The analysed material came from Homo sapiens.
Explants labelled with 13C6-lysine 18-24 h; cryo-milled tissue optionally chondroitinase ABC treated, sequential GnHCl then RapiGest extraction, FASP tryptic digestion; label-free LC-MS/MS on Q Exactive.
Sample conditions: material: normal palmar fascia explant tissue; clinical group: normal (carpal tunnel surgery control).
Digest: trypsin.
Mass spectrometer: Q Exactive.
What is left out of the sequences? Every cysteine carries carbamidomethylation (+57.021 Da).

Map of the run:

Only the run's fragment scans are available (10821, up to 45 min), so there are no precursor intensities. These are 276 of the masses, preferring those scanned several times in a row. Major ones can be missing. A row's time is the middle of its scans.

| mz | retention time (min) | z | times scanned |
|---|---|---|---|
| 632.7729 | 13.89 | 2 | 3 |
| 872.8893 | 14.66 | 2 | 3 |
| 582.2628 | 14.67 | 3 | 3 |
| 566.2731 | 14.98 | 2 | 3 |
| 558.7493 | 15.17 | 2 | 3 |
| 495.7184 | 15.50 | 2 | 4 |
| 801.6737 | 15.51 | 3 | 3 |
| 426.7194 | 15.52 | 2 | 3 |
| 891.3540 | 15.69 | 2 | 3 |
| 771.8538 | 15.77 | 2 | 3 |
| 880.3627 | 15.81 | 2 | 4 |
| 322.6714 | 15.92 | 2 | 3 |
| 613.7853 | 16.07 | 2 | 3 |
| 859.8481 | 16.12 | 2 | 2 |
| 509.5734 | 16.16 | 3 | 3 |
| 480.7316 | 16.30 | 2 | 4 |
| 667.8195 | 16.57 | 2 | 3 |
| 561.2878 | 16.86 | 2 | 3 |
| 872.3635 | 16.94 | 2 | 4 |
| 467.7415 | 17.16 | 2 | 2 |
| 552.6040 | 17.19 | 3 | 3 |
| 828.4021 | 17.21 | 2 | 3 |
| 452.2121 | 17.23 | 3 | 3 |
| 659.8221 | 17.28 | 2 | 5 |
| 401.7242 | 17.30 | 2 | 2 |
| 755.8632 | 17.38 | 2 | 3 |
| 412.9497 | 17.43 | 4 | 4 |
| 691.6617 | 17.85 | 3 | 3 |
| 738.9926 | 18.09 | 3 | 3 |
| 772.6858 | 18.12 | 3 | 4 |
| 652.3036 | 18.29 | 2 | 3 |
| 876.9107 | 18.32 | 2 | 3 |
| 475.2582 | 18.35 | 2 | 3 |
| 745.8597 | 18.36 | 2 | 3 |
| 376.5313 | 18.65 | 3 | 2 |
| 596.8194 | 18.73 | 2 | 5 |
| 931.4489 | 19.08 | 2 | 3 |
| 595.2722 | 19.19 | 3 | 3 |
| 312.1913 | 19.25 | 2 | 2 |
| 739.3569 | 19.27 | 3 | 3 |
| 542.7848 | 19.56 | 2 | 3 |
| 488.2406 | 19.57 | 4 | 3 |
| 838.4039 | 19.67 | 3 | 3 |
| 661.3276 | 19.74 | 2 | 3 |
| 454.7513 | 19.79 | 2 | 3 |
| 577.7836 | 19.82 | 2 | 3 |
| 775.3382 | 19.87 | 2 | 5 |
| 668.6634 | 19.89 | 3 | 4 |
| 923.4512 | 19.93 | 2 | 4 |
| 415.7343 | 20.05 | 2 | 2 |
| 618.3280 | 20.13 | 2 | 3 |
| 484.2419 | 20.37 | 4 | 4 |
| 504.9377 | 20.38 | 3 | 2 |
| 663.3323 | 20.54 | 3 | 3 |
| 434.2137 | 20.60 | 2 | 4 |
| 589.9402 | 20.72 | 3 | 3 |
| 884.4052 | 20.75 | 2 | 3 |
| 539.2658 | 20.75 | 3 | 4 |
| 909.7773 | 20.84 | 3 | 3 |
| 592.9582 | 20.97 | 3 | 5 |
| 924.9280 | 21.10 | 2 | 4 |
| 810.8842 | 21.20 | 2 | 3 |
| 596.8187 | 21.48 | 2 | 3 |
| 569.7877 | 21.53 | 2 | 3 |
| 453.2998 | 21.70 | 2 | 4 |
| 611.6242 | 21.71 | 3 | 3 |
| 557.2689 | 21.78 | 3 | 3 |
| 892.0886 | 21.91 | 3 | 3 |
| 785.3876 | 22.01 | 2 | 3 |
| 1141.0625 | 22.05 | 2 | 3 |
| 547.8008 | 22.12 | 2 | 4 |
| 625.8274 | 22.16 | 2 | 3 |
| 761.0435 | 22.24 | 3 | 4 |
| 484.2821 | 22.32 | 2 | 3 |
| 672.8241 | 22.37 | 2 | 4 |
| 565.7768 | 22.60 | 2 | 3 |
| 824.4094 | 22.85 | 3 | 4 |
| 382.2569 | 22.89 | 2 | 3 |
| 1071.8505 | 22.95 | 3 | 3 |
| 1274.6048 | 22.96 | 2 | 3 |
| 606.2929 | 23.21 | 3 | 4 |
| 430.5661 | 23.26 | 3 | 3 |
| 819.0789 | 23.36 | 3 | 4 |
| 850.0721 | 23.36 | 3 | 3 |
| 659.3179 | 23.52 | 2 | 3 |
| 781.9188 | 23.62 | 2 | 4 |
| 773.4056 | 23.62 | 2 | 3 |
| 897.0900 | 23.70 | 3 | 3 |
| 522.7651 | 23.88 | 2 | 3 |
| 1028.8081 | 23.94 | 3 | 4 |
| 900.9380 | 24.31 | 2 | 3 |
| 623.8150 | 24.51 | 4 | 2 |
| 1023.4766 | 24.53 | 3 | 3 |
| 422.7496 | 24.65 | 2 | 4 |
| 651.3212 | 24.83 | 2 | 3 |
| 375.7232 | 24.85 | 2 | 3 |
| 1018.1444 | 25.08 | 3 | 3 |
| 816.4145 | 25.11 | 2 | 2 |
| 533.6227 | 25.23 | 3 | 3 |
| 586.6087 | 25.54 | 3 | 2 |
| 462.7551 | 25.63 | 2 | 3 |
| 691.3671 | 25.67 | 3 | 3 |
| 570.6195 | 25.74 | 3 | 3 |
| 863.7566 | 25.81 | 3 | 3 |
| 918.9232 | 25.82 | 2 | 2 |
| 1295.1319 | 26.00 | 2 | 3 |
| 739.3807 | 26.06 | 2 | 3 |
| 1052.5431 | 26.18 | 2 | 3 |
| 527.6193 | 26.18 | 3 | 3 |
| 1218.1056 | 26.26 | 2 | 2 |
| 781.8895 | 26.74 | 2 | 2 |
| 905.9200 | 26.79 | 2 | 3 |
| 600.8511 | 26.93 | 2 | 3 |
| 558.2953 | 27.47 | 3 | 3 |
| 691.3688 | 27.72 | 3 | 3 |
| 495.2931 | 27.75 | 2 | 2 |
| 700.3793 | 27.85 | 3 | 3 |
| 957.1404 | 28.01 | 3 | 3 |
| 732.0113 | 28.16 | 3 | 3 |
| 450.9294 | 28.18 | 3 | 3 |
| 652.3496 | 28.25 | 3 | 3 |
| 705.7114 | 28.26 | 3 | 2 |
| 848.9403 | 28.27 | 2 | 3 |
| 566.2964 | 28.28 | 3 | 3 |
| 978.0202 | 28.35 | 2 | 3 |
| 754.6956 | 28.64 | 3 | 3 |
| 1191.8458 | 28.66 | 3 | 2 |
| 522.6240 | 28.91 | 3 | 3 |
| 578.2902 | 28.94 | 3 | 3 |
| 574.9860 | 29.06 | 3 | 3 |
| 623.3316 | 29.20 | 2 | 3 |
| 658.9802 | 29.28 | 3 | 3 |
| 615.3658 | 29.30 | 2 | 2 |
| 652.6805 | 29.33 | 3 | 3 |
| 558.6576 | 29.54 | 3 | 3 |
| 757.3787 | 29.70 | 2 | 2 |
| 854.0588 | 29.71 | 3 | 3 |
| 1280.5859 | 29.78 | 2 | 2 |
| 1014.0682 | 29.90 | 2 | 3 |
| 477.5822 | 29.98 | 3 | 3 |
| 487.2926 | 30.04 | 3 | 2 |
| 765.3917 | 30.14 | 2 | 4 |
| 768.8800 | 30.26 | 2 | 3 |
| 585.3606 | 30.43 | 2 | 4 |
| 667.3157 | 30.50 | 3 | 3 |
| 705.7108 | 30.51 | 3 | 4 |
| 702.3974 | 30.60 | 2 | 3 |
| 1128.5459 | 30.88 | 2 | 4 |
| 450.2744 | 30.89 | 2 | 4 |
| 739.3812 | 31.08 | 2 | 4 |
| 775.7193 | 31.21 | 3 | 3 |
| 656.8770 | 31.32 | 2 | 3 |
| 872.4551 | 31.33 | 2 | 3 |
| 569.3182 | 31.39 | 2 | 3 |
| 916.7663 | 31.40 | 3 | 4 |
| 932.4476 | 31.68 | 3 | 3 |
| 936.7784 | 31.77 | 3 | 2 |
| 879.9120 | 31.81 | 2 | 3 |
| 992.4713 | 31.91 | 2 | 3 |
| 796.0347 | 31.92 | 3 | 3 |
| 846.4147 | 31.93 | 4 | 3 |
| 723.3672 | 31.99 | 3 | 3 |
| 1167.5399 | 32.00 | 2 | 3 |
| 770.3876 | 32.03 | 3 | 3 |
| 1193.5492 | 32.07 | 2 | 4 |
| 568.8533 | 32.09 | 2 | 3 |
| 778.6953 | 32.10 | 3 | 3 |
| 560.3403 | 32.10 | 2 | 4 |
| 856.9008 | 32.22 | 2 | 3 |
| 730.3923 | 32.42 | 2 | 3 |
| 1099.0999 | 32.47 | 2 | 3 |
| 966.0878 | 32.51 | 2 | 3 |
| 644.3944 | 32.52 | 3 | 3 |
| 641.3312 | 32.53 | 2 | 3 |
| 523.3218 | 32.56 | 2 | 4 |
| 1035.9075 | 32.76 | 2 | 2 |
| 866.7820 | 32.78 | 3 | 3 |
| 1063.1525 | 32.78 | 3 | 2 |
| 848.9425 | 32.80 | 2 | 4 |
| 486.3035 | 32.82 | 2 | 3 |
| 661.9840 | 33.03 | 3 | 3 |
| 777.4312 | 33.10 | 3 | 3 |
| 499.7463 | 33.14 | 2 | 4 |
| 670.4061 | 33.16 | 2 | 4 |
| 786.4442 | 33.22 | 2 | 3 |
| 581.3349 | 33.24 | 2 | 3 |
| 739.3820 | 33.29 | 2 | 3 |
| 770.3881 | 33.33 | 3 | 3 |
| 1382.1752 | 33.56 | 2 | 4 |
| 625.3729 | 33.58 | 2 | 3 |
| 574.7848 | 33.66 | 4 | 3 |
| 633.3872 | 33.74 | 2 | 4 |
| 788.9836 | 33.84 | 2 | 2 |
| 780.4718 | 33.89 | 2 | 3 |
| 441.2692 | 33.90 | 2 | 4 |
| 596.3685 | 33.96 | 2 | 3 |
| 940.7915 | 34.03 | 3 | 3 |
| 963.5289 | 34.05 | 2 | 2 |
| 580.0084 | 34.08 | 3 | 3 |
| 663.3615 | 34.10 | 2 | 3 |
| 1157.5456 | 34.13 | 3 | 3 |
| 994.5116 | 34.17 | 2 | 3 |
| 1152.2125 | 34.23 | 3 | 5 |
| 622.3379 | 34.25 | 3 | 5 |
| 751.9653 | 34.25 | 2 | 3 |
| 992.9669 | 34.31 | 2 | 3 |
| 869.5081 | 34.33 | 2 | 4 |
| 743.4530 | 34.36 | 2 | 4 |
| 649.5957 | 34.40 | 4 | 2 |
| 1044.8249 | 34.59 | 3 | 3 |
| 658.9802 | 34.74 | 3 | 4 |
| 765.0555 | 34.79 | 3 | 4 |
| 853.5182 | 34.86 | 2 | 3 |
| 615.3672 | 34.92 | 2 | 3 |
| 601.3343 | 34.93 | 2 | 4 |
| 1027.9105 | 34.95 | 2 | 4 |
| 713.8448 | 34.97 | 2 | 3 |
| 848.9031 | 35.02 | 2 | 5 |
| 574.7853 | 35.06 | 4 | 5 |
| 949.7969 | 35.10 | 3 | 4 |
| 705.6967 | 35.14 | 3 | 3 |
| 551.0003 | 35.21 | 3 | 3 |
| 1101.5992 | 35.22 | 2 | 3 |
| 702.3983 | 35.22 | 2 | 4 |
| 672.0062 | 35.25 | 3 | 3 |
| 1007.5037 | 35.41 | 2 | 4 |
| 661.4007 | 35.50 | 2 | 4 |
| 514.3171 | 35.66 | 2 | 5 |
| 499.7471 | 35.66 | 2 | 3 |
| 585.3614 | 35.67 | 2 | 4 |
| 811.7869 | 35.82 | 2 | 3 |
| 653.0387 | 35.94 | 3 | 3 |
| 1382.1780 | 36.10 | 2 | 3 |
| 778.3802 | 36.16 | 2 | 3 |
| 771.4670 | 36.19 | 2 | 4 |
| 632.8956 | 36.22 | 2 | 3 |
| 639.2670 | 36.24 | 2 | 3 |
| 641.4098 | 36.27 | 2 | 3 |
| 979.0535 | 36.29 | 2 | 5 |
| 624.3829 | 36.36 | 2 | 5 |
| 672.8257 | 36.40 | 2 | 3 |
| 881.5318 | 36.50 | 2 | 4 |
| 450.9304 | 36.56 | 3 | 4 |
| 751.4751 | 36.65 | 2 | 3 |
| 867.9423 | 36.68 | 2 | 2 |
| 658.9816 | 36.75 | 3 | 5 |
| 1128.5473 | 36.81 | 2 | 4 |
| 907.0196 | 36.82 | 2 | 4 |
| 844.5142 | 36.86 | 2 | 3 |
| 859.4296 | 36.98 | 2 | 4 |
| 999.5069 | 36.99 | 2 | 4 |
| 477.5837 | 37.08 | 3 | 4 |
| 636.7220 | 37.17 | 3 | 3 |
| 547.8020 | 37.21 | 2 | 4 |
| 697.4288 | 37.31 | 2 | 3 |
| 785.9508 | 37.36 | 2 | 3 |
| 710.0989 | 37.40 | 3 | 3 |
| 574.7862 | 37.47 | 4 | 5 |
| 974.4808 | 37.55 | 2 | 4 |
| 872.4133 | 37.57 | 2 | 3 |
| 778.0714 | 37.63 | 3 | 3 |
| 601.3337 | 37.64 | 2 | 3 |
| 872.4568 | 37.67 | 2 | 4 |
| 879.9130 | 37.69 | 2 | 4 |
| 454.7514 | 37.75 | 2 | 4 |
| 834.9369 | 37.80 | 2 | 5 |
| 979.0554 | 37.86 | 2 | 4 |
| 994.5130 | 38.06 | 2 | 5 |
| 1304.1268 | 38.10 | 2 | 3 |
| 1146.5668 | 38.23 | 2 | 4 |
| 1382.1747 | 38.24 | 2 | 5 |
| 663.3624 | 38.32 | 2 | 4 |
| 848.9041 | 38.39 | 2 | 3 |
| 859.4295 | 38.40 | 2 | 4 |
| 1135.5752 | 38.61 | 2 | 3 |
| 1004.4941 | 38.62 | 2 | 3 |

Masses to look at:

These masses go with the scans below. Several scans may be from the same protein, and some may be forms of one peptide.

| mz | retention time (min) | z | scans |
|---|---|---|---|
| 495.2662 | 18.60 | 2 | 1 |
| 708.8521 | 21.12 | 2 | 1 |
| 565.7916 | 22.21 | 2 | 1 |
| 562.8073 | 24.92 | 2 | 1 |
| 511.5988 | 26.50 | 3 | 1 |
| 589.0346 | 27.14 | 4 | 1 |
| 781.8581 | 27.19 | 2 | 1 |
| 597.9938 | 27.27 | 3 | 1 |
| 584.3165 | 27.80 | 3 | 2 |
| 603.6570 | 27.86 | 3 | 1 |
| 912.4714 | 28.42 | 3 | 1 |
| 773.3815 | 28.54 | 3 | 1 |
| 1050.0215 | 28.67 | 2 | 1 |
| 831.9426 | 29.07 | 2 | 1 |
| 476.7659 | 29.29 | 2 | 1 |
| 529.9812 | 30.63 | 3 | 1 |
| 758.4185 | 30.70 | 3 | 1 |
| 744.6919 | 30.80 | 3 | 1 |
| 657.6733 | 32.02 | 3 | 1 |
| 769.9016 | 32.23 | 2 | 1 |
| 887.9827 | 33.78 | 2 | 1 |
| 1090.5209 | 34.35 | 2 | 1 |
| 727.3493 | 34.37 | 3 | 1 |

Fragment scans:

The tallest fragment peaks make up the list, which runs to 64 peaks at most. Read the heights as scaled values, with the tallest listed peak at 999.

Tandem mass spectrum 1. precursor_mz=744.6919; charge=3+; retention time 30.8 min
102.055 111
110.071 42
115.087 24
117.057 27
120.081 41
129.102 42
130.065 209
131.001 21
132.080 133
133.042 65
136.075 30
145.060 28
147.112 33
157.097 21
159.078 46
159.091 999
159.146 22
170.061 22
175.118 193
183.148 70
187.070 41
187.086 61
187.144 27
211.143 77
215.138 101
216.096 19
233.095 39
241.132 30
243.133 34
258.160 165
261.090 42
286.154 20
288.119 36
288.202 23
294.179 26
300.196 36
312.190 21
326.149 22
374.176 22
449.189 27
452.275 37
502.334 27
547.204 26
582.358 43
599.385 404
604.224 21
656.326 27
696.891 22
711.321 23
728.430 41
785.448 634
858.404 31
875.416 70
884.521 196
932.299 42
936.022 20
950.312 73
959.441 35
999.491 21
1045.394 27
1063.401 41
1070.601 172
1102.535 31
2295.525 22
Assignments:
| m/z | ion |
|---|---|
| 175.118 | y1 +R |
| 288.202 | y2 +L |
| 502.334 | y4 +LT |
| 599.385 | y5 +P |
| 300.196 | y5++ |
| 728.430 | y6 +E |
| 785.448 | y7 +G |
| 884.521 | y8 +V |
| 1070.601 | y9 +W |
| 145.060 | b2 +SG |
| 547.204 | b6 |
| 604.224 | b7 +G |
| 950.312 | b10 +CGE |
| 1063.401 | b11 +L |
| 582.358 | y5-NH3 |
| 932.299 | b10-H2O |
| 1045.394 | b11-H2O |
| 129.102 | internal-VG-CO |
| 157.097 | internal-VG |
| 159.078 | internal-TG |
| 183.148 | internal-PL-CO |
| 187.070 | internal-GE |
| 187.144 | internal-LT-CO |
| 211.143 | internal-PL |
| 215.138 | internal-LT |
| 243.133 | internal-EL |
| 258.160 | internal-VW-CO |
| 286.154 | internal-VW |
| 294.179 | internal-PLT-H2O |
| 312.190 | internal-PLT |
| 102.055 | immonium E |
| 133.042 | immonium C(cam) |
| 159.091 | immonium W |
Peptide: SGEGDTGCGELVWVGEPLTLR
Chance of being right: 99%
Protein: Myocilin (MYOC, Q99972)

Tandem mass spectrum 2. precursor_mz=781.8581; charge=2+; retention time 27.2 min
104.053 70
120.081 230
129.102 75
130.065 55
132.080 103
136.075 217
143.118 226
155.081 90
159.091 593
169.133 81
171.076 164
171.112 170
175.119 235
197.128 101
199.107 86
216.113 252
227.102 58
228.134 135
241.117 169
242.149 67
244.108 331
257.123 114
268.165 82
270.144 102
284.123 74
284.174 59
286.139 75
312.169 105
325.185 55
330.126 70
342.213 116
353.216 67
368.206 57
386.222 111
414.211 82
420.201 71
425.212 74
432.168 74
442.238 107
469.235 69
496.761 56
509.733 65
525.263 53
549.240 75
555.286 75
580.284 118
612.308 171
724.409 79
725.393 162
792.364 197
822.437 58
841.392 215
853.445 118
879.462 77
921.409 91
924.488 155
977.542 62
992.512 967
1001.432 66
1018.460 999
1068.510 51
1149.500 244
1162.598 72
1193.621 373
Assignments:
| m/z | ion |
|---|---|
| 175.119 | y1 +R |
| 420.201 | y3 +MN |
| 549.240 | y4 +E |
| 792.364 | y7 +GSV |
| 921.409 | y8 +E |
| 1018.460 | y9 +P |
| 509.733 | y9++ |
| 1149.500 | y10 +M |
| 171.112 | b2 +GI |
| 228.134 | b3 +G |
| 414.211 | b4 +W |
| 1001.432 | y9-NH3 |
| 143.118 | a2 |
| 284.123 | internal-PEG |
| 104.053 | immonium M |
| 159.091 | immonium W |
Peptide: GIGWMPEGSVEMNR
Chance of being right: 99%
Protein: Nebulin (NEB, P20929)

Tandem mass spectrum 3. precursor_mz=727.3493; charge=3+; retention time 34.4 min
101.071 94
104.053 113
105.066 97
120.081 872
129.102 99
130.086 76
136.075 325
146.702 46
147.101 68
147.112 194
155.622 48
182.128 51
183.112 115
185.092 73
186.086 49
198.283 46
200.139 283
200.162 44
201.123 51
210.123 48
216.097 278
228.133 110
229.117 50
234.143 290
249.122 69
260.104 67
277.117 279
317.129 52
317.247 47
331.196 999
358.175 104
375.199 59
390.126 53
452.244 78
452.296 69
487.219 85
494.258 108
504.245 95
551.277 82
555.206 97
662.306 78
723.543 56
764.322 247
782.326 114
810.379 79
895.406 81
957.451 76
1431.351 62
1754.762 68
Assignments:
| m/z | ion |
|---|---|
| 147.112 | y1 +K |
| 234.143 | y2 +S |
| 331.196 | y3 +P |
| 494.258 | y4 +Y |
| 551.277 | y5 +G |
| 810.379 | y7 +MQ |
| 957.451 | y8 +F |
| 228.133 | b2 +QV |
| 375.199 | b3 +F |
| 504.245 | b4 +E |
| 782.326 | b6 +YD |
| 895.406 | b7 +L |
| 129.102 | y1-H2O |
| 130.086 | y1-NH3 |
| 662.306 | y6-NH3 |
| 210.123 | b2-H2O |
| 358.175 | b3-NH3 |
| 487.219 | b4-NH3 |
| 764.322 | b6-H2O |
| 101.071 | a1 |
| 200.139 | a2 |
| 183.112 | internal-IS-H2O |
| 185.092 | internal-PS |
| 186.086 | internal-QG |
| 201.123 | internal-IS |
| 216.097 | internal-SQ |
| 229.117 | internal-DL |
| 249.122 | internal-FE-CO |
| 260.104 | internal-MQ |
| 277.117 | internal-FE |
| 555.206 | internal-FEYD |
| 104.053 | immonium M |
| 120.081 | immonium F |
| 136.075 | immonium Y |
Peptide: QVFEYDLISQFMQGYPSK
Chance of being right: 99%
Protein: Myocilin (MYOC, Q99972)

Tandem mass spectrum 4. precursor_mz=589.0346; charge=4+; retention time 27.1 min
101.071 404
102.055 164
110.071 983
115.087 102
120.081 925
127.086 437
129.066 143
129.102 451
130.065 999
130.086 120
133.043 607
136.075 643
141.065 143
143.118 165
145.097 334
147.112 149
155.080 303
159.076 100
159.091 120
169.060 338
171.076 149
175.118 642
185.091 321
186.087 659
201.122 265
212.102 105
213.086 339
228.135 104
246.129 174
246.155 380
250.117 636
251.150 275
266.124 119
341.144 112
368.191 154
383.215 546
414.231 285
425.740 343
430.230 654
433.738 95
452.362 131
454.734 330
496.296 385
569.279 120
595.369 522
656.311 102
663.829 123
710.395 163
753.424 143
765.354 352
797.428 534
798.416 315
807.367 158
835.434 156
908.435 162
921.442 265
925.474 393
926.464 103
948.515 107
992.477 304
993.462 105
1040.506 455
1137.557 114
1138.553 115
Assignments:
| m/z | ion |
|---|---|
| 175.118 | y1 +R |
| 246.155 | y2 +A |
| 383.215 | y3 +H |
| 496.296 | y4 +I |
| 595.369 | y5 +V |
| 710.395 | y6 +D |
| 797.428 | y7 +S |
| 925.474 | y8 +Q |
| 1040.506 | y9 +D |
| 1137.557 | y10 +P |
| 569.279 | y10++ |
| 656.311 | b5 |
| 454.734 | y8-NH3++ |
| 250.117 | a2 |
| 341.144 | internal-PDQ |
| 101.071 | immonium Q |
| 110.071 | immonium H |
| 133.043 | immonium C(cam) |
| 136.075 | immonium Y |
| 159.091 | immonium W |
| 1138.553 | y10 isotope |
Peptide: NYLHQWTCLPDQSDVIHAR
Chance of being right: 99%
Protein: Nebulin (NEB, P20929)

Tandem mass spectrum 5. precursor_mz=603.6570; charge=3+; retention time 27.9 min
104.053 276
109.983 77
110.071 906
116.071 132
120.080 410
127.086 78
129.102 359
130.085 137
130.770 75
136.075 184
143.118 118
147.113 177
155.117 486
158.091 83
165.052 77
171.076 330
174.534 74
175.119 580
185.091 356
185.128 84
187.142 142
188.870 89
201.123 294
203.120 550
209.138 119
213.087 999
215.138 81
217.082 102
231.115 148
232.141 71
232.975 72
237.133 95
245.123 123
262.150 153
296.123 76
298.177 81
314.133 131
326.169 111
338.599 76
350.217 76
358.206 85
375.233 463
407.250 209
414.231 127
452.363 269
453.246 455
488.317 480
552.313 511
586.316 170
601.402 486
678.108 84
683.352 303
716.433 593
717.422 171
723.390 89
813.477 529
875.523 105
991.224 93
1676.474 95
Assignments:
| m/z | ion |
|---|---|
| 175.119 | y1 +R |
| 262.150 | y2 +S |
| 375.233 | y3 +L |
| 488.317 | y4 +L |
| 601.402 | y5 +I |
| 716.433 | y6 +D |
| 813.477 | y7 +P |
| 407.250 | y7++ |
| 453.246 | b4 |
| 552.313 | b5 +V |
| 683.352 | b6 +M |
| 158.091 | y1-NH3 |
| 245.123 | y2-NH3 |
| 358.206 | y3-NH3 |
| 185.091 | b2-H2O |
| 298.177 | b3-H2O |
| 187.142 | internal-TI-CO |
| 201.123 | internal-LS |
| 203.120 | internal-VM-CO |
| 209.138 | internal-HV-CO |
| 213.087 | internal-PD |
| 215.138 | internal-TI |
| 217.082 | internal-DT |
| 231.115 | internal-VM |
| 237.133 | internal-HV |
| 296.123 | internal-PDT-H2O |
| 314.133 | internal-PDT |
| 326.169 | internal-PDI |
| 350.217 | internal-IHV |
| 104.053 | immonium M |
| 110.071 | immonium H |
Peptide: TTIHVMPDTPDILLSR
Chance of being right: 99%
Protein: Nebulin (NEB, P20929)

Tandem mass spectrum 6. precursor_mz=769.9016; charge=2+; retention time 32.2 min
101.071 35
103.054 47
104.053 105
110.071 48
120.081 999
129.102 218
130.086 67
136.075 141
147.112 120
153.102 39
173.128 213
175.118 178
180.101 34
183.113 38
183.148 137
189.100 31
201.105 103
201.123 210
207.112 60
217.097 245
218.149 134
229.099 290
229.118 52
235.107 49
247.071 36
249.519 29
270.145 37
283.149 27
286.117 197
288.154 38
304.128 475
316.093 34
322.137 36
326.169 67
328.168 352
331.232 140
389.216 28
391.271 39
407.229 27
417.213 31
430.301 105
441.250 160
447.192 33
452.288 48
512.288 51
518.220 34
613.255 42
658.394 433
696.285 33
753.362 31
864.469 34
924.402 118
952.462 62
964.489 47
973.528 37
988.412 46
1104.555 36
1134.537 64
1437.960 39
Assignments:
| m/z | ion |
|---|---|
| 147.112 | y1 +K |
| 218.149 | y2 +A |
| 331.232 | y3 +L |
| 430.301 | y4 +V |
| 658.394 | y6 +PM |
| 973.528 | y9 +DSI |
| 235.107 | b2 +FS |
| 322.137 | b3 +S |
| 129.102 | y1-H2O |
| 130.086 | y1-NH3 |
| 201.123 | y2-NH3 |
| 217.097 | b2-H2O |
| 304.128 | b3-H2O |
| 417.213 | b4-H2O |
| 207.112 | a2 |
| 201.105 | internal-PM-CO |
| 229.099 | internal-PM |
| 247.071 | internal-MD |
| 270.145 | internal-SSL-H2O |
| 288.154 | internal-SSL |
| 328.168 | internal-PMV |
| 441.250 | internal-IPMV |
| 512.288 | internal-PMVLA |
| 104.053 | immonium M |
| 120.081 | immonium F |
Peptide: FSSLMDSIPMVLAK
Chance of being right: 99%
Protein: Nebulin (NEB, P20929)

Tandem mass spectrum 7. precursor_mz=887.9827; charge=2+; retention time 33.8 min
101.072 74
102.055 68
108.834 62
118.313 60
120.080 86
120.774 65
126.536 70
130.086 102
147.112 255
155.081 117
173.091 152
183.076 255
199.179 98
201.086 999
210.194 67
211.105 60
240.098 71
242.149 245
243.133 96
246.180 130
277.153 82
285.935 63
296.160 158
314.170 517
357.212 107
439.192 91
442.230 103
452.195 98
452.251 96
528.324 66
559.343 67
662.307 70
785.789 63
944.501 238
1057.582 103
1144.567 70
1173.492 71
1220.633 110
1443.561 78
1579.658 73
Assignments:
| m/z | ion |
|---|---|
| 147.112 | y1 +K |
| 246.180 | y2 +V |
| 559.343 | y5 +ALE |
| 944.501 | y8 +EQQ |
| 1057.582 | y9 +L |
| 201.086 | b2 +EA |
| 314.170 | b3 +L |
| 130.086 | y1-NH3 |
| 357.212 | y3-H2O |
| 183.076 | b2-H2O |
| 296.160 | b3-H2O |
| 102.055 | a1 |
| 173.091 | a2 |
| 242.149 | internal-LQ |
| 243.133 | internal-LE |
| 277.153 | internal-YL |
| 442.230 | internal-QALE |
| 101.072 | immonium Q |
Peptide: EALLQYLEQQALEVK
Chance of being right: 99%
Protein: Tropomodulin-4 (TMOD4, Q9NZQ9)

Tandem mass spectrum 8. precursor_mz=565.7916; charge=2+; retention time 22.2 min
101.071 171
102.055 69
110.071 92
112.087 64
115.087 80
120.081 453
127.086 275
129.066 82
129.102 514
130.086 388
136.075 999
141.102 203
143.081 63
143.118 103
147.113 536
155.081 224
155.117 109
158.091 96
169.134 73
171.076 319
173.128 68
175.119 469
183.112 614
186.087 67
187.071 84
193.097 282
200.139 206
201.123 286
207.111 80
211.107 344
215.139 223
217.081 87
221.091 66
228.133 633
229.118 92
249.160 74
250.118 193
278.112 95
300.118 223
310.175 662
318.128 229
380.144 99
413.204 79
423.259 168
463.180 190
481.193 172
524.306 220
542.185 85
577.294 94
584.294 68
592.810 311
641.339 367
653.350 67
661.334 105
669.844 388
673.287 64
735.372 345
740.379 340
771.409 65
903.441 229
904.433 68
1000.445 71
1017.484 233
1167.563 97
Assignments:
| m/z | ion |
|---|---|
| 147.113 | y1 +K |
| 310.175 | y2 +Y |
| 423.259 | y3 +L |
| 524.306 | y4 +T |
| 653.350 | y5 +E |
| 740.379 | y6 +S |
| 903.441 | y7 +Y |
| 1017.484 | y8 +N |
| 228.133 | b2 +IN |
| 129.102 | y1-H2O |
| 130.086 | y1-NH3 |
| 211.107 | b2-NH3 |
| 200.139 | a2 |
| 300.118 | internal-SET-H2O |
| 318.128 | internal-SET |
| 380.144 | internal-YSE |
| 481.193 | internal-YSET |
| 102.055 | immonium E |
| 136.075 | immonium Y |
Peptide: INYSETLYK
Chance of being right: 99%
Protein: Nebulin (NEB, P20929)

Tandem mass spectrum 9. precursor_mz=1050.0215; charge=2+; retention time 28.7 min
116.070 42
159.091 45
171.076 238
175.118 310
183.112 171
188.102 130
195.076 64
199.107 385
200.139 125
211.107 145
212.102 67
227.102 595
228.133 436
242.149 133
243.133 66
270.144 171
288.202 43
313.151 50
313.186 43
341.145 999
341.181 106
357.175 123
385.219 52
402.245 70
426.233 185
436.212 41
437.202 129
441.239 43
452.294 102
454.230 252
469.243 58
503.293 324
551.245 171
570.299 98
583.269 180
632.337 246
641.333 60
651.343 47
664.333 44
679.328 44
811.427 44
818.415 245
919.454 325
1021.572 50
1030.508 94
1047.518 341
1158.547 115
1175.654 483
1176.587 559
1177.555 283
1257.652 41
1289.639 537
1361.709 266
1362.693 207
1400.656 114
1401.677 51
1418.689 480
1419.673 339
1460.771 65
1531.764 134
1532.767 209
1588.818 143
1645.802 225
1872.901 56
Assignments:
| m/z | ion |
|---|---|
| 175.118 | y1 +R |
| 288.202 | y2 +I |
| 402.245 | y3 +N |
| 503.293 | y4 +T |
| 632.337 | y5 +E |
| 818.415 | y6 +W |
| 919.454 | y7 +T |
| 1047.518 | y8 +Q |
| 1289.639 | y10 +LE |
| 1418.689 | y11 +E |
| 1531.764 | y12 +L |
| 1645.802 | y13 +N |
| 228.133 | b2 +LN |
| 454.230 | b4 +PE |
| 385.219 | y3-NH3 |
| 1030.508 | y8-NH3 |
| 1158.547 | y9-H2O |
| 1400.656 | y11-H2O |
| 1401.677 | y11-NH3 |
| 211.107 | b2-NH3 |
| 436.212 | b4-H2O |
| 437.202 | b4-NH3 |
| 551.245 | b5-NH3 |
| 664.333 | b6-NH3 |
| 200.139 | a2 |
| 426.233 | a4 |
| 199.107 | internal-PE-CO |
| 212.102 | internal-NP |
| 227.102 | internal-PE |
| 243.133 | internal-LE |
| 341.145 | internal-NPE |
| 357.175 | internal-ENL |
| 583.269 | internal-PENLE |
| 159.091 | immonium W |
| 1532.767 | y12 isotope |
Peptide: LNPENLELEQTWETNIR
Chance of being right: 99%
Protein: Myocilin (MYOC, Q99972)

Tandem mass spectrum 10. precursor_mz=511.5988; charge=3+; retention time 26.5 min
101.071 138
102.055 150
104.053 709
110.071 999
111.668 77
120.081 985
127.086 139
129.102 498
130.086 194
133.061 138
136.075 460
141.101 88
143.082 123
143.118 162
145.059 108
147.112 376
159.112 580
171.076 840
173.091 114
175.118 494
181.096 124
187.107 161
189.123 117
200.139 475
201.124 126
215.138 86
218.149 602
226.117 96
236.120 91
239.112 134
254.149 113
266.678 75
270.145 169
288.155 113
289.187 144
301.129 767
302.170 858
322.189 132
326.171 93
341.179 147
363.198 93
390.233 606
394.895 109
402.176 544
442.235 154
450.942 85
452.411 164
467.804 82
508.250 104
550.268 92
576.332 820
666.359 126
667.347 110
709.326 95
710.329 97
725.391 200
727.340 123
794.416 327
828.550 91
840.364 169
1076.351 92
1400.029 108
Assignments:
| m/z | ion |
|---|---|
| 147.112 | y1 +K |
| 218.149 | y2 +A |
| 289.187 | y3 +A |
| 390.233 | y4 +T |
| 576.332 | y6 +SV |
| 301.129 | b2 +YH |
| 402.176 | b3 +T |
| 727.340 | b6 +PLD |
| 129.102 | y1-H2O |
| 130.086 | y1-NH3 |
| 200.139 | y2-H2O |
| 201.124 | y2-NH3 |
| 187.107 | y4-NH3++ |
| 709.326 | b6-H2O |
| 840.364 | b7-H2O |
| 143.082 | internal-AA |
| 173.091 | internal-TA |
| 239.112 | internal-HT |
| 270.145 | internal-SVT-H2O |
| 288.155 | internal-SVT |
| 326.171 | internal-PLD |
| 104.053 | immonium M |
| 110.071 | immonium H |
| 136.075 | immonium Y |
Peptide: YHTPLDMVSVTAAK
Chance of being right: 99%
Protein: Nebulin (NEB, P20929)

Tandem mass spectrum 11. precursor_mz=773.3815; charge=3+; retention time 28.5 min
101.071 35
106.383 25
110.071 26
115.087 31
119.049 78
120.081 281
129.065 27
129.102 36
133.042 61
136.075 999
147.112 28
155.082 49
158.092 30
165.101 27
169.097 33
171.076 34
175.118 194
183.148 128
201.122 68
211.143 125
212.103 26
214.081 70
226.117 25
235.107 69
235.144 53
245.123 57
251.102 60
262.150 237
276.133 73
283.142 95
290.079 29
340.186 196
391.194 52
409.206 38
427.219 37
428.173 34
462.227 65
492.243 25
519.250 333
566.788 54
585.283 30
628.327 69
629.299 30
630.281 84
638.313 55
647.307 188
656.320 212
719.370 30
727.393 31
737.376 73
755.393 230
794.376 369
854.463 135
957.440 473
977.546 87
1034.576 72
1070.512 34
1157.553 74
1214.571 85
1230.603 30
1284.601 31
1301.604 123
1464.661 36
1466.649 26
Assignments:
| m/z | ion |
|---|---|
| 175.118 | y1 +R |
| 262.150 | y2 +S |
| 391.194 | y3 +E |
| 462.227 | y4 +A |
| 519.250 | y5 +G |
| 647.307 | y6 +Q |
| 794.376 | y7 +F |
| 957.440 | y8 +Y |
| 1070.512 | y9 +L |
| 1157.553 | y10 +S |
| 1214.571 | y11 +G |
| 1301.604 | y12 +S |
| 1464.661 | y13 +Y |
| 211.143 | b2 +PL |
| 340.186 | b3 +E |
| 427.219 | b4 +S |
| 585.283 | b6 +TG |
| 656.320 | b7 +A |
| 755.393 | b8 +V |
| 854.463 | b9 +V |
| 158.092 | y1-NH3 |
| 245.123 | y2-NH3 |
| 629.299 | y6-H2O |
| 630.281 | y6-NH3 |
| 409.206 | b4-H2O |
| 638.313 | b7-H2O |
| 737.376 | b8-H2O |
| 1230.603 | b13-H2O |
| 183.148 | a2 |
| 628.327 | a7 |
| 727.393 | a8 |
| 129.065 | internal-GA |
| 201.122 | internal-SL |
| 251.102 | internal-YS |
| 276.133 | internal-FQ |
| 101.071 | immonium Q |
| 120.081 | immonium F |
| 136.075 | immonium Y |
Peptide: PLESTGAVVYSGSLYFQGAESR
Chance of being right: 99%
Protein: Myocilin (MYOC, Q99972)

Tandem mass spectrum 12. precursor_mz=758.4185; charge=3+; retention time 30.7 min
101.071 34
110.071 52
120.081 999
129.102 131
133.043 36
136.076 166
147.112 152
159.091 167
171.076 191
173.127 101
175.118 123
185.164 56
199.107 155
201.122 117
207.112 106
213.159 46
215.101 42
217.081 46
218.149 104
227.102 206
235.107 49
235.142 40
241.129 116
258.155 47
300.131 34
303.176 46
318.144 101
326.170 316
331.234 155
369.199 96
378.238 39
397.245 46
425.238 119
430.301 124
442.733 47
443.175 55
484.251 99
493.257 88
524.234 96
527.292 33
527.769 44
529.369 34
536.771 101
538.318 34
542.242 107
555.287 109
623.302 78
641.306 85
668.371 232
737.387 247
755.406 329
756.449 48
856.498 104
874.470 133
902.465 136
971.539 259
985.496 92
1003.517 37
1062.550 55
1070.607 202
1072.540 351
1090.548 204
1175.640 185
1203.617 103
Assignments:
| m/z | ion |
|---|---|
| 147.112 | y1 +K |
| 218.149 | y2 +A |
| 331.234 | y3 +L |
| 430.301 | y4 +V |
| 529.369 | y5 +V |
| 378.238 | y7++ +PE |
| 971.539 | y9 +DT |
| 1070.607 | y10 +V |
| 258.155 | b2 +TR |
| 484.251 | b4 +PE |
| 555.287 | b5 +A |
| 668.371 | b6 +L |
| 755.406 | b7 +S |
| 902.465 | b8 +F |
| 1003.517 | b9 +T |
| 1090.548 | b10 +S |
| 129.102 | y1-H2O |
| 201.122 | y2-NH3 |
| 527.292 | y10-NH3++ |
| 241.129 | b2-NH3 |
| 737.387 | b7-H2O |
| 369.199 | b7-H2O++ |
| 442.733 | b8-H2O++ |
| 985.496 | b9-H2O |
| 493.257 | b9-H2O++ |
| 1072.540 | b10-H2O |
| 536.771 | b10-H2O++ |
| 874.470 | a8 |
| 1062.550 | a10 |
| 185.164 | internal-IV-CO |
| 199.107 | internal-TP |
| 207.112 | internal-SF-CO |
| 213.159 | internal-IV |
| 215.101 | internal-VD |
| 217.081 | internal-DT |
| 227.102 | internal-PE |
| 235.107 | internal-SF |
| 326.170 | internal-PEV |
| 425.238 | internal-PEVV |
| 443.175 | internal-DTPE |
| 120.081 | immonium F |
Peptide: TRPEALSFTSIVDTPEVVLAK
Chance of being right: 99%
Protein: Nebulin (NEB, P20929)

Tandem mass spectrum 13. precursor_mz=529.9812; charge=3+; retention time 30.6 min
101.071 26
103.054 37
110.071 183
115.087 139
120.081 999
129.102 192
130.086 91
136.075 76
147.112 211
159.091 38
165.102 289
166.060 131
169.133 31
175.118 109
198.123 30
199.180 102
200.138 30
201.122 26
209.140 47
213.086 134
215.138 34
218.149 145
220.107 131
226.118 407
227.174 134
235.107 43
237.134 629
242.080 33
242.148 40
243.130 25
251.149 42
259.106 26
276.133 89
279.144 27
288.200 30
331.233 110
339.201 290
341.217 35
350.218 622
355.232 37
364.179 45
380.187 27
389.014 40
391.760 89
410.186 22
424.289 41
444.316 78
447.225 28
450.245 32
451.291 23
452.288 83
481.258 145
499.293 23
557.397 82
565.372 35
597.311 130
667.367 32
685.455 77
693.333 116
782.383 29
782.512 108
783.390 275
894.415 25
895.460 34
Assignments:
| m/z | ion |
|---|---|
| 147.112 | y1 +K |
| 218.149 | y2 +A |
| 331.233 | y3 +L |
| 444.316 | y4 +I |
| 557.397 | y5 +I |
| 685.455 | y6 +Q |
| 782.512 | y7 +P |
| 391.760 | y7++ |
| 237.134 | b2 +VH |
| 350.218 | b3 +I |
| 481.258 | b4 +M |
| 693.333 | b6 +PD |
| 129.102 | y1-H2O |
| 130.086 | y1-NH3 |
| 200.138 | y2-H2O |
| 201.122 | y2-NH3 |
| 209.140 | a2 |
| 339.201 | internal-IPQ |
| 355.232 | internal-QII |
| 452.288 | internal-IPQI |
| 565.372 | internal-PQIIL |
| 101.071 | immonium Q |
| 110.071 | immonium H |
Peptide: VHIMPDIPQIILAK
Chance of being right: 99%
Protein: Nebulin (NEB, P20929)

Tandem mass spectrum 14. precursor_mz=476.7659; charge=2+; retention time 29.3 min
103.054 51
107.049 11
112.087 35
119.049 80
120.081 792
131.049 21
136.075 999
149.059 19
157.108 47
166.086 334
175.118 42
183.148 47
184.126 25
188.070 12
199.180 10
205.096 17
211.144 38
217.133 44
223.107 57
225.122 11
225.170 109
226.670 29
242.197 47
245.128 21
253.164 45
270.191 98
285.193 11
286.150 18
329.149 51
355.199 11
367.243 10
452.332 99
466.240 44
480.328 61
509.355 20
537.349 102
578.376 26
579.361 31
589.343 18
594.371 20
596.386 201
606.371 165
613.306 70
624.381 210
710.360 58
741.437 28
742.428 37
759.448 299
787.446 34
Assignments:
| m/z | ion |
|---|---|
| 166.086 | y1 +F |
| 329.149 | y2 +Y |
| 270.191 | b2 +RL |
| 367.243 | b3 +P |
| 480.328 | b4 +I |
| 537.349 | b5 +G |
| 624.381 | b6 +S |
| 787.446 | b7 +Y |
| 253.164 | b2-NH3 |
| 606.371 | b6-H2O |
| 242.197 | a2 |
| 452.332 | a4 |
| 509.355 | a5 |
| 596.386 | a6 |
| 759.448 | a7 |
| 183.148 | internal-LP-CO |
| 211.144 | internal-LP |
| 355.199 | internal-PIGS |
| 112.087 | immonium R-NH3 |
| 120.081 | immonium F |
| 136.075 | immonium Y |
Peptide: RLPIGSYF
Chance of being right: 99%
Protein: Mimecan (OGN, P20774)

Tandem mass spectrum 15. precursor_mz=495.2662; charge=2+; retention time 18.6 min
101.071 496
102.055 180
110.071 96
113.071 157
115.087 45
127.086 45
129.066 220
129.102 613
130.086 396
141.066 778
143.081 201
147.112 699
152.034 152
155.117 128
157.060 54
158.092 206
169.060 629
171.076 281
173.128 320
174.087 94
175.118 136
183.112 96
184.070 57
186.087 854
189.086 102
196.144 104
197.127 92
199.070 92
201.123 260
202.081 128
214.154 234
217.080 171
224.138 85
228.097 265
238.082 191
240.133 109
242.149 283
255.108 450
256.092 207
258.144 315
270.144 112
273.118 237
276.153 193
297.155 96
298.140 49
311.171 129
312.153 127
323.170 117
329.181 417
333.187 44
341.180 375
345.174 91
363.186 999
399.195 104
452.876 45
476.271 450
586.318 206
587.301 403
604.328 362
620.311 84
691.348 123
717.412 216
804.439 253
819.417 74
Assignments:
| m/z | ion |
|---|---|
| 147.112 | y1 +K |
| 276.153 | y2 +E |
| 363.186 | y3 +S |
| 476.271 | y4 +I |
| 604.328 | y5 +Q |
| 717.412 | y6 +L |
| 804.439 | y7 +S |
| 186.087 | b2 +AN |
| 273.118 | b3 +S |
| 129.102 | y1-H2O |
| 130.086 | y1-NH3 |
| 258.144 | y2-H2O |
| 345.174 | y3-H2O |
| 586.318 | y5-H2O |
| 587.301 | y5-NH3 |
| 169.060 | b2-NH3 |
| 255.108 | b3-H2O |
| 256.092 | b3-NH3 |
| 158.092 | a2 |
| 173.128 | internal-SL-CO |
| 174.087 | internal-NS-CO |
| 183.112 | internal-SL-H2O |
| 184.070 | internal-NS-H2O |
| 189.086 | internal-SE-CO |
| 199.070 | internal-SE-H2O |
| 201.123 | internal-SL |
| 202.081 | internal-NS |
| 214.154 | internal-LQ-CO |
| 217.080 | internal-SE |
| 242.149 | internal-LQ |
| 311.171 | internal-SLQ-H2O |
| 329.181 | internal-SLQ |
| 101.071 | immonium Q |
| 102.055 | immonium E |
Peptide: ANSLQISEK
Chance of being right: 99%
Protein: Nebulin (NEB, P20929)

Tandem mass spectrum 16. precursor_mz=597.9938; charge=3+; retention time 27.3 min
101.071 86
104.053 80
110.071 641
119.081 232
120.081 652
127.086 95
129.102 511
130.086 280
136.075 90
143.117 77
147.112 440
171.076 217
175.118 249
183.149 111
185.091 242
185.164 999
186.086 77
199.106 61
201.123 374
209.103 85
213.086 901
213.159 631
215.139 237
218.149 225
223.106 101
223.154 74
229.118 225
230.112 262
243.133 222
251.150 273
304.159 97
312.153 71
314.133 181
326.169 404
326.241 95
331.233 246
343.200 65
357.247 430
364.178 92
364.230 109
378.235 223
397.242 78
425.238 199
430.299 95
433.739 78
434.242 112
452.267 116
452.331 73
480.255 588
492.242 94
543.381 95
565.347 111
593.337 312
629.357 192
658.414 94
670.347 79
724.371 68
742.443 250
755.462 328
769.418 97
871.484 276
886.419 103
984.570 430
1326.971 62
Assignments:
| m/z | ion |
|---|---|
| 147.112 | y1 +K |
| 218.149 | y2 +A |
| 331.233 | y3 +L |
| 430.299 | y4 +V |
| 543.381 | y5 +I |
| 658.414 | y6 +D |
| 755.462 | y7 +P |
| 378.235 | y7++ |
| 230.112 | b2 +TQ |
| 343.200 | b3 +I |
| 480.255 | b4 +H |
| 593.337 | b5 +I |
| 724.371 | b6 +M |
| 129.102 | y1-H2O |
| 130.086 | y1-NH3 |
| 201.123 | y2-NH3 |
| 213.086 | b2-NH3 |
| 326.169 | b3-NH3 |
| 314.133 | internal-PDT |
| 326.241 | internal-IVL |
| 364.230 | internal-IHI |
| 425.238 | internal-PDIV |
| 101.071 | immonium Q |
| 104.053 | immonium M |
| 110.071 | immonium H |
Peptide: TQIHIMPDTPDIVLAK
Chance of being right: 99%
Protein: Nebulin (NEB, P20929)

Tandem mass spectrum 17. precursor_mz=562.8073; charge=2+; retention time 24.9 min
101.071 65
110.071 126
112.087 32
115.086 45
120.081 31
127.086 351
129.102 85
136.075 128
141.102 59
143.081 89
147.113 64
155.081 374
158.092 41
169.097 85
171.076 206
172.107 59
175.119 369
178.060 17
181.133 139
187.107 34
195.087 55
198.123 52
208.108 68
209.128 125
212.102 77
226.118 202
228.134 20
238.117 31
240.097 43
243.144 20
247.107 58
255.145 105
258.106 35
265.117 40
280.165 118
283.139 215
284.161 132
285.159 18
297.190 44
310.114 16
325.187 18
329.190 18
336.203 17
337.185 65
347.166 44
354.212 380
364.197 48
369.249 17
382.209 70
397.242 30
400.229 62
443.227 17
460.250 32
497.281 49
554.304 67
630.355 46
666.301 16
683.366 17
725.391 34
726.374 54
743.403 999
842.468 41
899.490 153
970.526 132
Assignments:
| m/z | ion |
|---|---|
| 175.119 | y1 +R |
| 347.166 | y3 +GD |
| 460.250 | y4 +L |
| 630.355 | y6 +GL |
| 743.403 | y7 +P[Oxidation] |
| 842.468 | y8 +V |
| 899.490 | y9 +G |
| 970.526 | y10 +A |
| 155.081 | b2 +GP |
| 226.118 | b3 +A |
| 283.139 | b4 +G |
| 382.209 | b5 +V |
| 158.092 | y1-NH3 |
| 443.227 | y4-NH3 |
| 725.391 | y7-H2O |
| 726.374 | y7-NH3 |
| 208.108 | b3-H2O |
| 364.197 | b5-H2O |
| 127.086 | a2 |
| 198.123 | a3 |
| 255.145 | a4 |
| 354.212 | a5 |
| 141.102 | internal-PA-CO |
| 143.081 | internal-P[Oxidation]G-CO |
| 169.097 | internal-PA |
| 171.076 | internal-P[Oxidation]G |
| 228.134 | internal-AGV |
| 284.161 | internal-P[Oxidation]GL |
| 325.187 | internal-PAGV |
| 397.242 | internal-P[Oxidation]GLL |
| 112.087 | immonium R-NH3 |
Peptide: GPAGVP[Oxidation]GLLGDR
Chance of being right: 90%
Protein: Collagen alpha-2(VIII) chain (COL8A2, P25067)

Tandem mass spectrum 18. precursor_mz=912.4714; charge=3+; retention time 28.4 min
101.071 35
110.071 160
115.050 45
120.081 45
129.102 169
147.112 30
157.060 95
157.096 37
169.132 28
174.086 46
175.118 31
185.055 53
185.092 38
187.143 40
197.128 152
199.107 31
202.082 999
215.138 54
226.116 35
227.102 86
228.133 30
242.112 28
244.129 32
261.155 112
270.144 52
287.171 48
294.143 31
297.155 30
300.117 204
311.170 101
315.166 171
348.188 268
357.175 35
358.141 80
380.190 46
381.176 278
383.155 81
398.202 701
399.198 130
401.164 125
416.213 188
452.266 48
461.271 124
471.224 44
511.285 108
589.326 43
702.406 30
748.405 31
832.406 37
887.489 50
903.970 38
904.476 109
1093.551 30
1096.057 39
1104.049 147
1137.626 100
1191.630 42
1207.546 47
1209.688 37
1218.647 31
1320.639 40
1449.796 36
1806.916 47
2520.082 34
Assignments:
| m/z | ion |
|---|---|
| 147.112 | y1 +K |
| 261.155 | y2 +N |
| 348.188 | y3 +S |
| 461.271 | y4 +I |
| 589.326 | y5 +Q |
| 702.406 | y6 +L |
| 887.489 | y8 +NA |
| 1137.626 | y10 +HI |
| 1449.796 | y13 +LQA |
| 1806.916 | y16 +PEM |
| 903.970 | y16++ |
| 1104.049 | y20++ |
| 202.082 | b2 +SN |
| 315.166 | b3 +I |
| 416.213 | b4 +T |
| 129.102 | y1-H2O |
| 244.129 | y2-NH3 |
| 1191.630 | y11-NH3 |
| 185.055 | b2-NH3 |
| 297.155 | b3-H2O |
| 398.202 | b4-H2O |
| 511.285 | b5-H2O |
| 174.086 | a2 |
| 287.171 | a3 |
| 157.096 | internal-PS-CO |
| 185.092 | internal-PS |
| 187.143 | internal-IT-CO |
| 197.128 | internal-IT-H2O |
| 199.107 | internal-TP |
| 215.138 | internal-IT |
| 227.102 | internal-PE |
| 228.133 | internal-NI |
| 300.117 | internal-PSD |
| 358.141 | internal-PEM |
| 401.164 | internal-PSDT |
| 471.224 | internal-PEML |
| 101.071 | immonium Q |
| 110.071 | immonium H |
Peptide: SNITIPSDTPEMLQAHINALQISNK
Chance of being right: 99%
Protein: Nebulin (NEB, P20929)

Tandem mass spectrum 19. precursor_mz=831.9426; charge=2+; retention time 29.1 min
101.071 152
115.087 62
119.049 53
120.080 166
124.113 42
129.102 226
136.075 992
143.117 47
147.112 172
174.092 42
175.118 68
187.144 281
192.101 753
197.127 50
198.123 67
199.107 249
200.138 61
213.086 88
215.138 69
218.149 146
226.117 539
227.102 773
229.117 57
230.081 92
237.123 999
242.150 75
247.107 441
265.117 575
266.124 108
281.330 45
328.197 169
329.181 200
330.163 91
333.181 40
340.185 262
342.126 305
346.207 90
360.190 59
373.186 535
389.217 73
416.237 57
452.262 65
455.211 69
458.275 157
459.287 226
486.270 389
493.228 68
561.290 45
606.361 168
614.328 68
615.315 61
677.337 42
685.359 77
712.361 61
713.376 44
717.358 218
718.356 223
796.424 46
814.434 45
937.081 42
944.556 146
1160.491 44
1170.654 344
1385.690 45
Assignments:
| m/z | ion |
|---|---|
| 147.112 | y1 +K |
| 218.149 | y2 +A |
| 346.207 | y3 +Q |
| 459.287 | y4 +I |
| 606.361 | y5 +F |
| 416.237 | y7++ +PQ |
| 944.556 | y8 +L |
| 1170.654 | y10 +PE |
| 265.117 | b2 +YT |
| 493.228 | b4 +ID |
| 129.102 | y1-H2O |
| 200.138 | y2-H2O |
| 328.197 | y3-H2O |
| 329.181 | y3-NH3 |
| 814.434 | y7-NH3 |
| 247.107 | b2-H2O |
| 360.190 | b3-H2O |
| 237.123 | a2 |
| 187.144 | internal-TI-CO |
| 197.127 | internal-TI-H2O |
| 198.123 | internal-PQ-CO |
| 199.107 | internal-PE-CO |
| 213.086 | internal-DP |
| 215.138 | internal-TI |
| 226.117 | internal-PQ |
| 227.102 | internal-PE |
| 229.117 | internal-ID |
| 242.150 | internal-IQ |
| 330.163 | internal-TID |
| 340.185 | internal-PEL |
| 342.126 | internal-DPE |
| 373.186 | internal-PQF |
| 389.217 | internal-QFI |
| 455.211 | internal-IDPE |
| 486.270 | internal-LPQF |
| 614.328 | internal-PQFIQ |
| 712.361 | internal-PELPQF |
| 101.071 | immonium Q |
| 120.080 | immonium F |
| 136.075 | immonium Y |
Peptide: YTIDPELPQFIQAK
Chance of being right: 99%
Protein: Nebulin (NEB, P20929)

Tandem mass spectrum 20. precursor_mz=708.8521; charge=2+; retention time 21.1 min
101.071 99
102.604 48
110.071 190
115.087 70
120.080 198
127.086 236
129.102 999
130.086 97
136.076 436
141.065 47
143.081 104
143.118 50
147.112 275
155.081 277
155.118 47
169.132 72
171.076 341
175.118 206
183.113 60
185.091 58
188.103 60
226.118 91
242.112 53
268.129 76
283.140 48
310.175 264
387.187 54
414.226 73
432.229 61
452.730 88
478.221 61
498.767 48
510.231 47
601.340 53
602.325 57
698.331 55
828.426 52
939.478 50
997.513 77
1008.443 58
Assignments:
| m/z | ion |
|---|---|
| 147.112 | y1 +K |
| 310.175 | y2 +Y |
| 698.331 | y6 |
| 939.478 | y8 +LQ |
| 129.102 | y1-H2O |
| 130.086 | y1-NH3 |
| 183.113 | b2-NH3 |
| 101.071 | immonium Q |
| 136.076 | immonium Y |
Peptide: KAYDLQSDSVYK
Chance of being right: 90%
Protein: Nebulin (NEB, P20929)

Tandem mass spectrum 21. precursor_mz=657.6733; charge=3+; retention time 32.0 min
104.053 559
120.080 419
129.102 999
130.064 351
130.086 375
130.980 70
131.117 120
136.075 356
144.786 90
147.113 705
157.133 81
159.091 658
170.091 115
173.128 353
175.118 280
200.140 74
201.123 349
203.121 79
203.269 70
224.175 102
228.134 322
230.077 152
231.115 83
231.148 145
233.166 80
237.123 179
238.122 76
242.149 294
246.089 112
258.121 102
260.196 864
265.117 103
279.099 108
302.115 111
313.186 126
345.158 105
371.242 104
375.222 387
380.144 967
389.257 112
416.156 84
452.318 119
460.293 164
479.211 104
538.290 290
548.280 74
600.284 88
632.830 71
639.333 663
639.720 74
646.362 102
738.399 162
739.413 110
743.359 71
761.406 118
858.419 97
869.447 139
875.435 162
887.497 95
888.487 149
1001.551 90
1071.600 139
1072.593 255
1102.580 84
Assignments:
| m/z | ion |
|---|---|
| 147.113 | y1 +K |
| 260.196 | y2 +I |
| 375.222 | y3 +D |
| 538.290 | y4 +Y |
| 639.333 | y5 +T |
| 738.399 | y6 +V |
| 869.447 | y7 +M |
| 389.257 | b3 +KLF |
| 460.293 | b4 +A |
| 646.362 | b5 +W |
| 761.406 | b6 +D |
| 875.435 | b7 +N |
| 1102.580 | b9 +LN |
| 129.102 | y1-H2O |
| 130.086 | y1-NH3 |
| 224.175 | b2-H2O |
| 371.242 | b3-H2O |
| 858.419 | b7-NH3 |
| 173.128 | internal-VT-CO |
| 200.140 | internal-NL-CO |
| 201.123 | internal-VT |
| 203.121 | internal-MV-CO |
| 228.134 | internal-NL |
| 230.077 | internal-DN |
| 231.115 | internal-MV |
| 237.123 | internal-TY-CO |
| 246.089 | internal-NM |
| 258.121 | internal-AW |
| 265.117 | internal-TY |
| 279.099 | internal-YD |
| 302.115 | internal-WD |
| 345.158 | internal-NMV |
| 380.144 | internal-TYD |
| 416.156 | internal-WDN |
| 479.211 | internal-VTYD |
| 104.053 | immonium M |
| 120.080 | immonium F |
| 136.075 | immonium Y |
| 159.091 | immonium W |
Peptide: KLFAWDNLNMVTYDIK
Chance of being right: 99%
Protein: Myocilin (MYOC, Q99972)

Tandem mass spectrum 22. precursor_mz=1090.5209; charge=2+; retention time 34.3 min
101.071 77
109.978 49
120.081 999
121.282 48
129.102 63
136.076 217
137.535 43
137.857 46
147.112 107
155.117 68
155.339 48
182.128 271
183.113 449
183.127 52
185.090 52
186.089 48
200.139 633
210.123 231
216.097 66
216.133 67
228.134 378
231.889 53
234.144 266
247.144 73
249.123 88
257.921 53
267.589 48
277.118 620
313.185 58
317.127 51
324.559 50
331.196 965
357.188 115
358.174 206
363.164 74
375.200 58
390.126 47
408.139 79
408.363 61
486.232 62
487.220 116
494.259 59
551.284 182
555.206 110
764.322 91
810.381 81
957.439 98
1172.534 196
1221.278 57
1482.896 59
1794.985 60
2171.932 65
Same neutral mass as scan 3, in a different charge state and at about the same time. Shared peaks include scan 3's b3, y1, y2, y3, y4, y5, y7 and y8.
Assignments:
| m/z | ion |
|---|---|
| 147.112 | y1 +K |
| 234.144 | y2 +S |
| 331.196 | y3 +P |
| 494.259 | y4 +Y |
| 551.284 | y5 +G |
| 810.381 | y7 +MQ |
| 957.439 | y8 +F |
| 1172.534 | y10 +SQ |
| 228.134 | b2 +QV |
| 375.200 | b3 +F |
| 129.102 | y1-H2O |
| 216.133 | y2-H2O |
| 313.185 | y3-H2O |
| 210.123 | b2-H2O |
| 357.188 | b3-H2O |
| 358.174 | b3-NH3 |
| 486.232 | b4-H2O |
| 487.220 | b4-NH3 |
| 764.322 | b6-H2O |
| 101.071 | a1 |
| 200.139 | a2 |
| 185.090 | internal-PS |
| 186.089 | internal-QG |
| 216.097 | internal-SQ |
| 247.144 | internal-VF |
| 249.123 | internal-FE-CO |
| 277.118 | internal-FE |
| 317.127 | internal-MQG |
| 363.164 | internal-SQF |
| 390.126 | internal-EYD-H2O |
| 408.139 | internal-EYD |
| 555.206 | internal-FEYD |
| 120.081 | immonium F |
| 136.076 | immonium Y |
Peptide: QVFEYDLISQFMQGYPSK
Chance of being right: 99%
Protein: Myocilin (MYOC, Q99972)

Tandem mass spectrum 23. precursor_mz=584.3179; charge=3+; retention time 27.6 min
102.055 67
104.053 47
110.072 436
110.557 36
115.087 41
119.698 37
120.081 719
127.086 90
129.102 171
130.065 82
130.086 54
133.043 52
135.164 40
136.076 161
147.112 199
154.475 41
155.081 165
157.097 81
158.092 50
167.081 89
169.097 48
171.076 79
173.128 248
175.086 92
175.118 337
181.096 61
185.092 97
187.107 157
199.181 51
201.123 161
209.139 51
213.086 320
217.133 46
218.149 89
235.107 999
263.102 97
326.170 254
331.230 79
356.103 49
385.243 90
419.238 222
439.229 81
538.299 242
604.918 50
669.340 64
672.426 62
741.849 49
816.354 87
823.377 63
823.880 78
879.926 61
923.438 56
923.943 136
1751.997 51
Assignments:
| m/z | ion |
|---|---|
| 147.112 | y1 +K |
| 218.149 | y2 +A |
| 331.230 | y3 +L |
| 672.426 | y6 +DIL |
| 385.243 | y7++ +P |
| 439.229 | b4 |
| 538.299 | b5 +V |
| 669.340 | b6 +M |
| 129.102 | y1-H2O |
| 130.086 | y1-NH3 |
| 201.123 | y2-NH3 |
| 171.076 | b2-H2O |
| 326.170 | b6-H2O++ |
| 104.053 | immonium M |
| 110.072 | immonium H |
Peptide: TSIHVMPDTPDILLAK
Chance of being right: 99%
Protein: Nebulin (NEB, P20929)

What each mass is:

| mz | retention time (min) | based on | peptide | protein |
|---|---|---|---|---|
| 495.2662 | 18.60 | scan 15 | ANSLQISEK | NEB |
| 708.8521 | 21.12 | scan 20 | KAYDLQSDSVYK | NEB |
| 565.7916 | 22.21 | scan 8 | INYSETLYK | NEB |
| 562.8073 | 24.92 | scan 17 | GPAGVP[Oxidation]GLLGDR | COL8A2 |
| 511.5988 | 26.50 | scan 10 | YHTPLDMVSVTAAK | NEB |
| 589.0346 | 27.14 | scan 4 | NYLHQWTCLPDQSDVIHAR | NEB |
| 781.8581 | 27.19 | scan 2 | GIGWMPEGSVEMNR | NEB |
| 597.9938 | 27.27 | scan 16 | TQIHIMPDTPDIVLAK | NEB |
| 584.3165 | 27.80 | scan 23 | TSIHVMPDTPDILLAK | NEB |
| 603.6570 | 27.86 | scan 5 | TTIHVMPDTPDILLSR | NEB |
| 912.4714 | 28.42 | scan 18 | SNITIPSDTPEMLQAHINALQISNK | NEB |
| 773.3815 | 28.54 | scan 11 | PLESTGAVVYSGSLYFQGAESR | MYOC |
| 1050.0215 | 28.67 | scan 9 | LNPENLELEQTWETNIR | MYOC |
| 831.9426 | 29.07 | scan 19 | YTIDPELPQFIQAK | NEB |
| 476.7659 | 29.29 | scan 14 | RLPIGSYF | OGN |
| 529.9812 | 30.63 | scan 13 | VHIMPDIPQIILAK | NEB |
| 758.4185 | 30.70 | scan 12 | TRPEALSFTSIVDTPEVVLAK | NEB |
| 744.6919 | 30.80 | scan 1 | SGEGDTGCGELVWVGEPLTLR | MYOC |
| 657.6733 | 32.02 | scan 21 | KLFAWDNLNMVTYDIK | MYOC |
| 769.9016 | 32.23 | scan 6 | FSSLMDSIPMVLAK | NEB |
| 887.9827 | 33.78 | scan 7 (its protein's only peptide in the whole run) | EALLQYLEQQALEVK | TMOD4 (rests on one peptide) |
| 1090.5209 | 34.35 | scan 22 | QVFEYDLISQFMQGYPSK | MYOC |
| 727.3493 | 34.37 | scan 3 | QVFEYDLISQFMQGYPSK | MYOC |

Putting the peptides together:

- Scans 1, 3, 9, 11, 21 and 22: 5 peptides of Myocilin (MYOC, Q99972). These scans cover residues 238-258, 297-314, 321-342, 406-422 and 485-500 of its 504 residues.
- Scans 2, 4, 5, 6, 8, 10, 12, 13, 15, 16, 18, 19, 20 and 23: 14 peptides of Nebulin (NEB, P20929). These scans cover residues 1516-1529, 1625-1638, 1758-1773, 2004-2017, 2489-2504, 2626-2644, 2699-2712, 3237-3245, 3947-3962, 4103-4114, 4122-4135, 4150-4179 and 4190-4214 of its 8525 residues.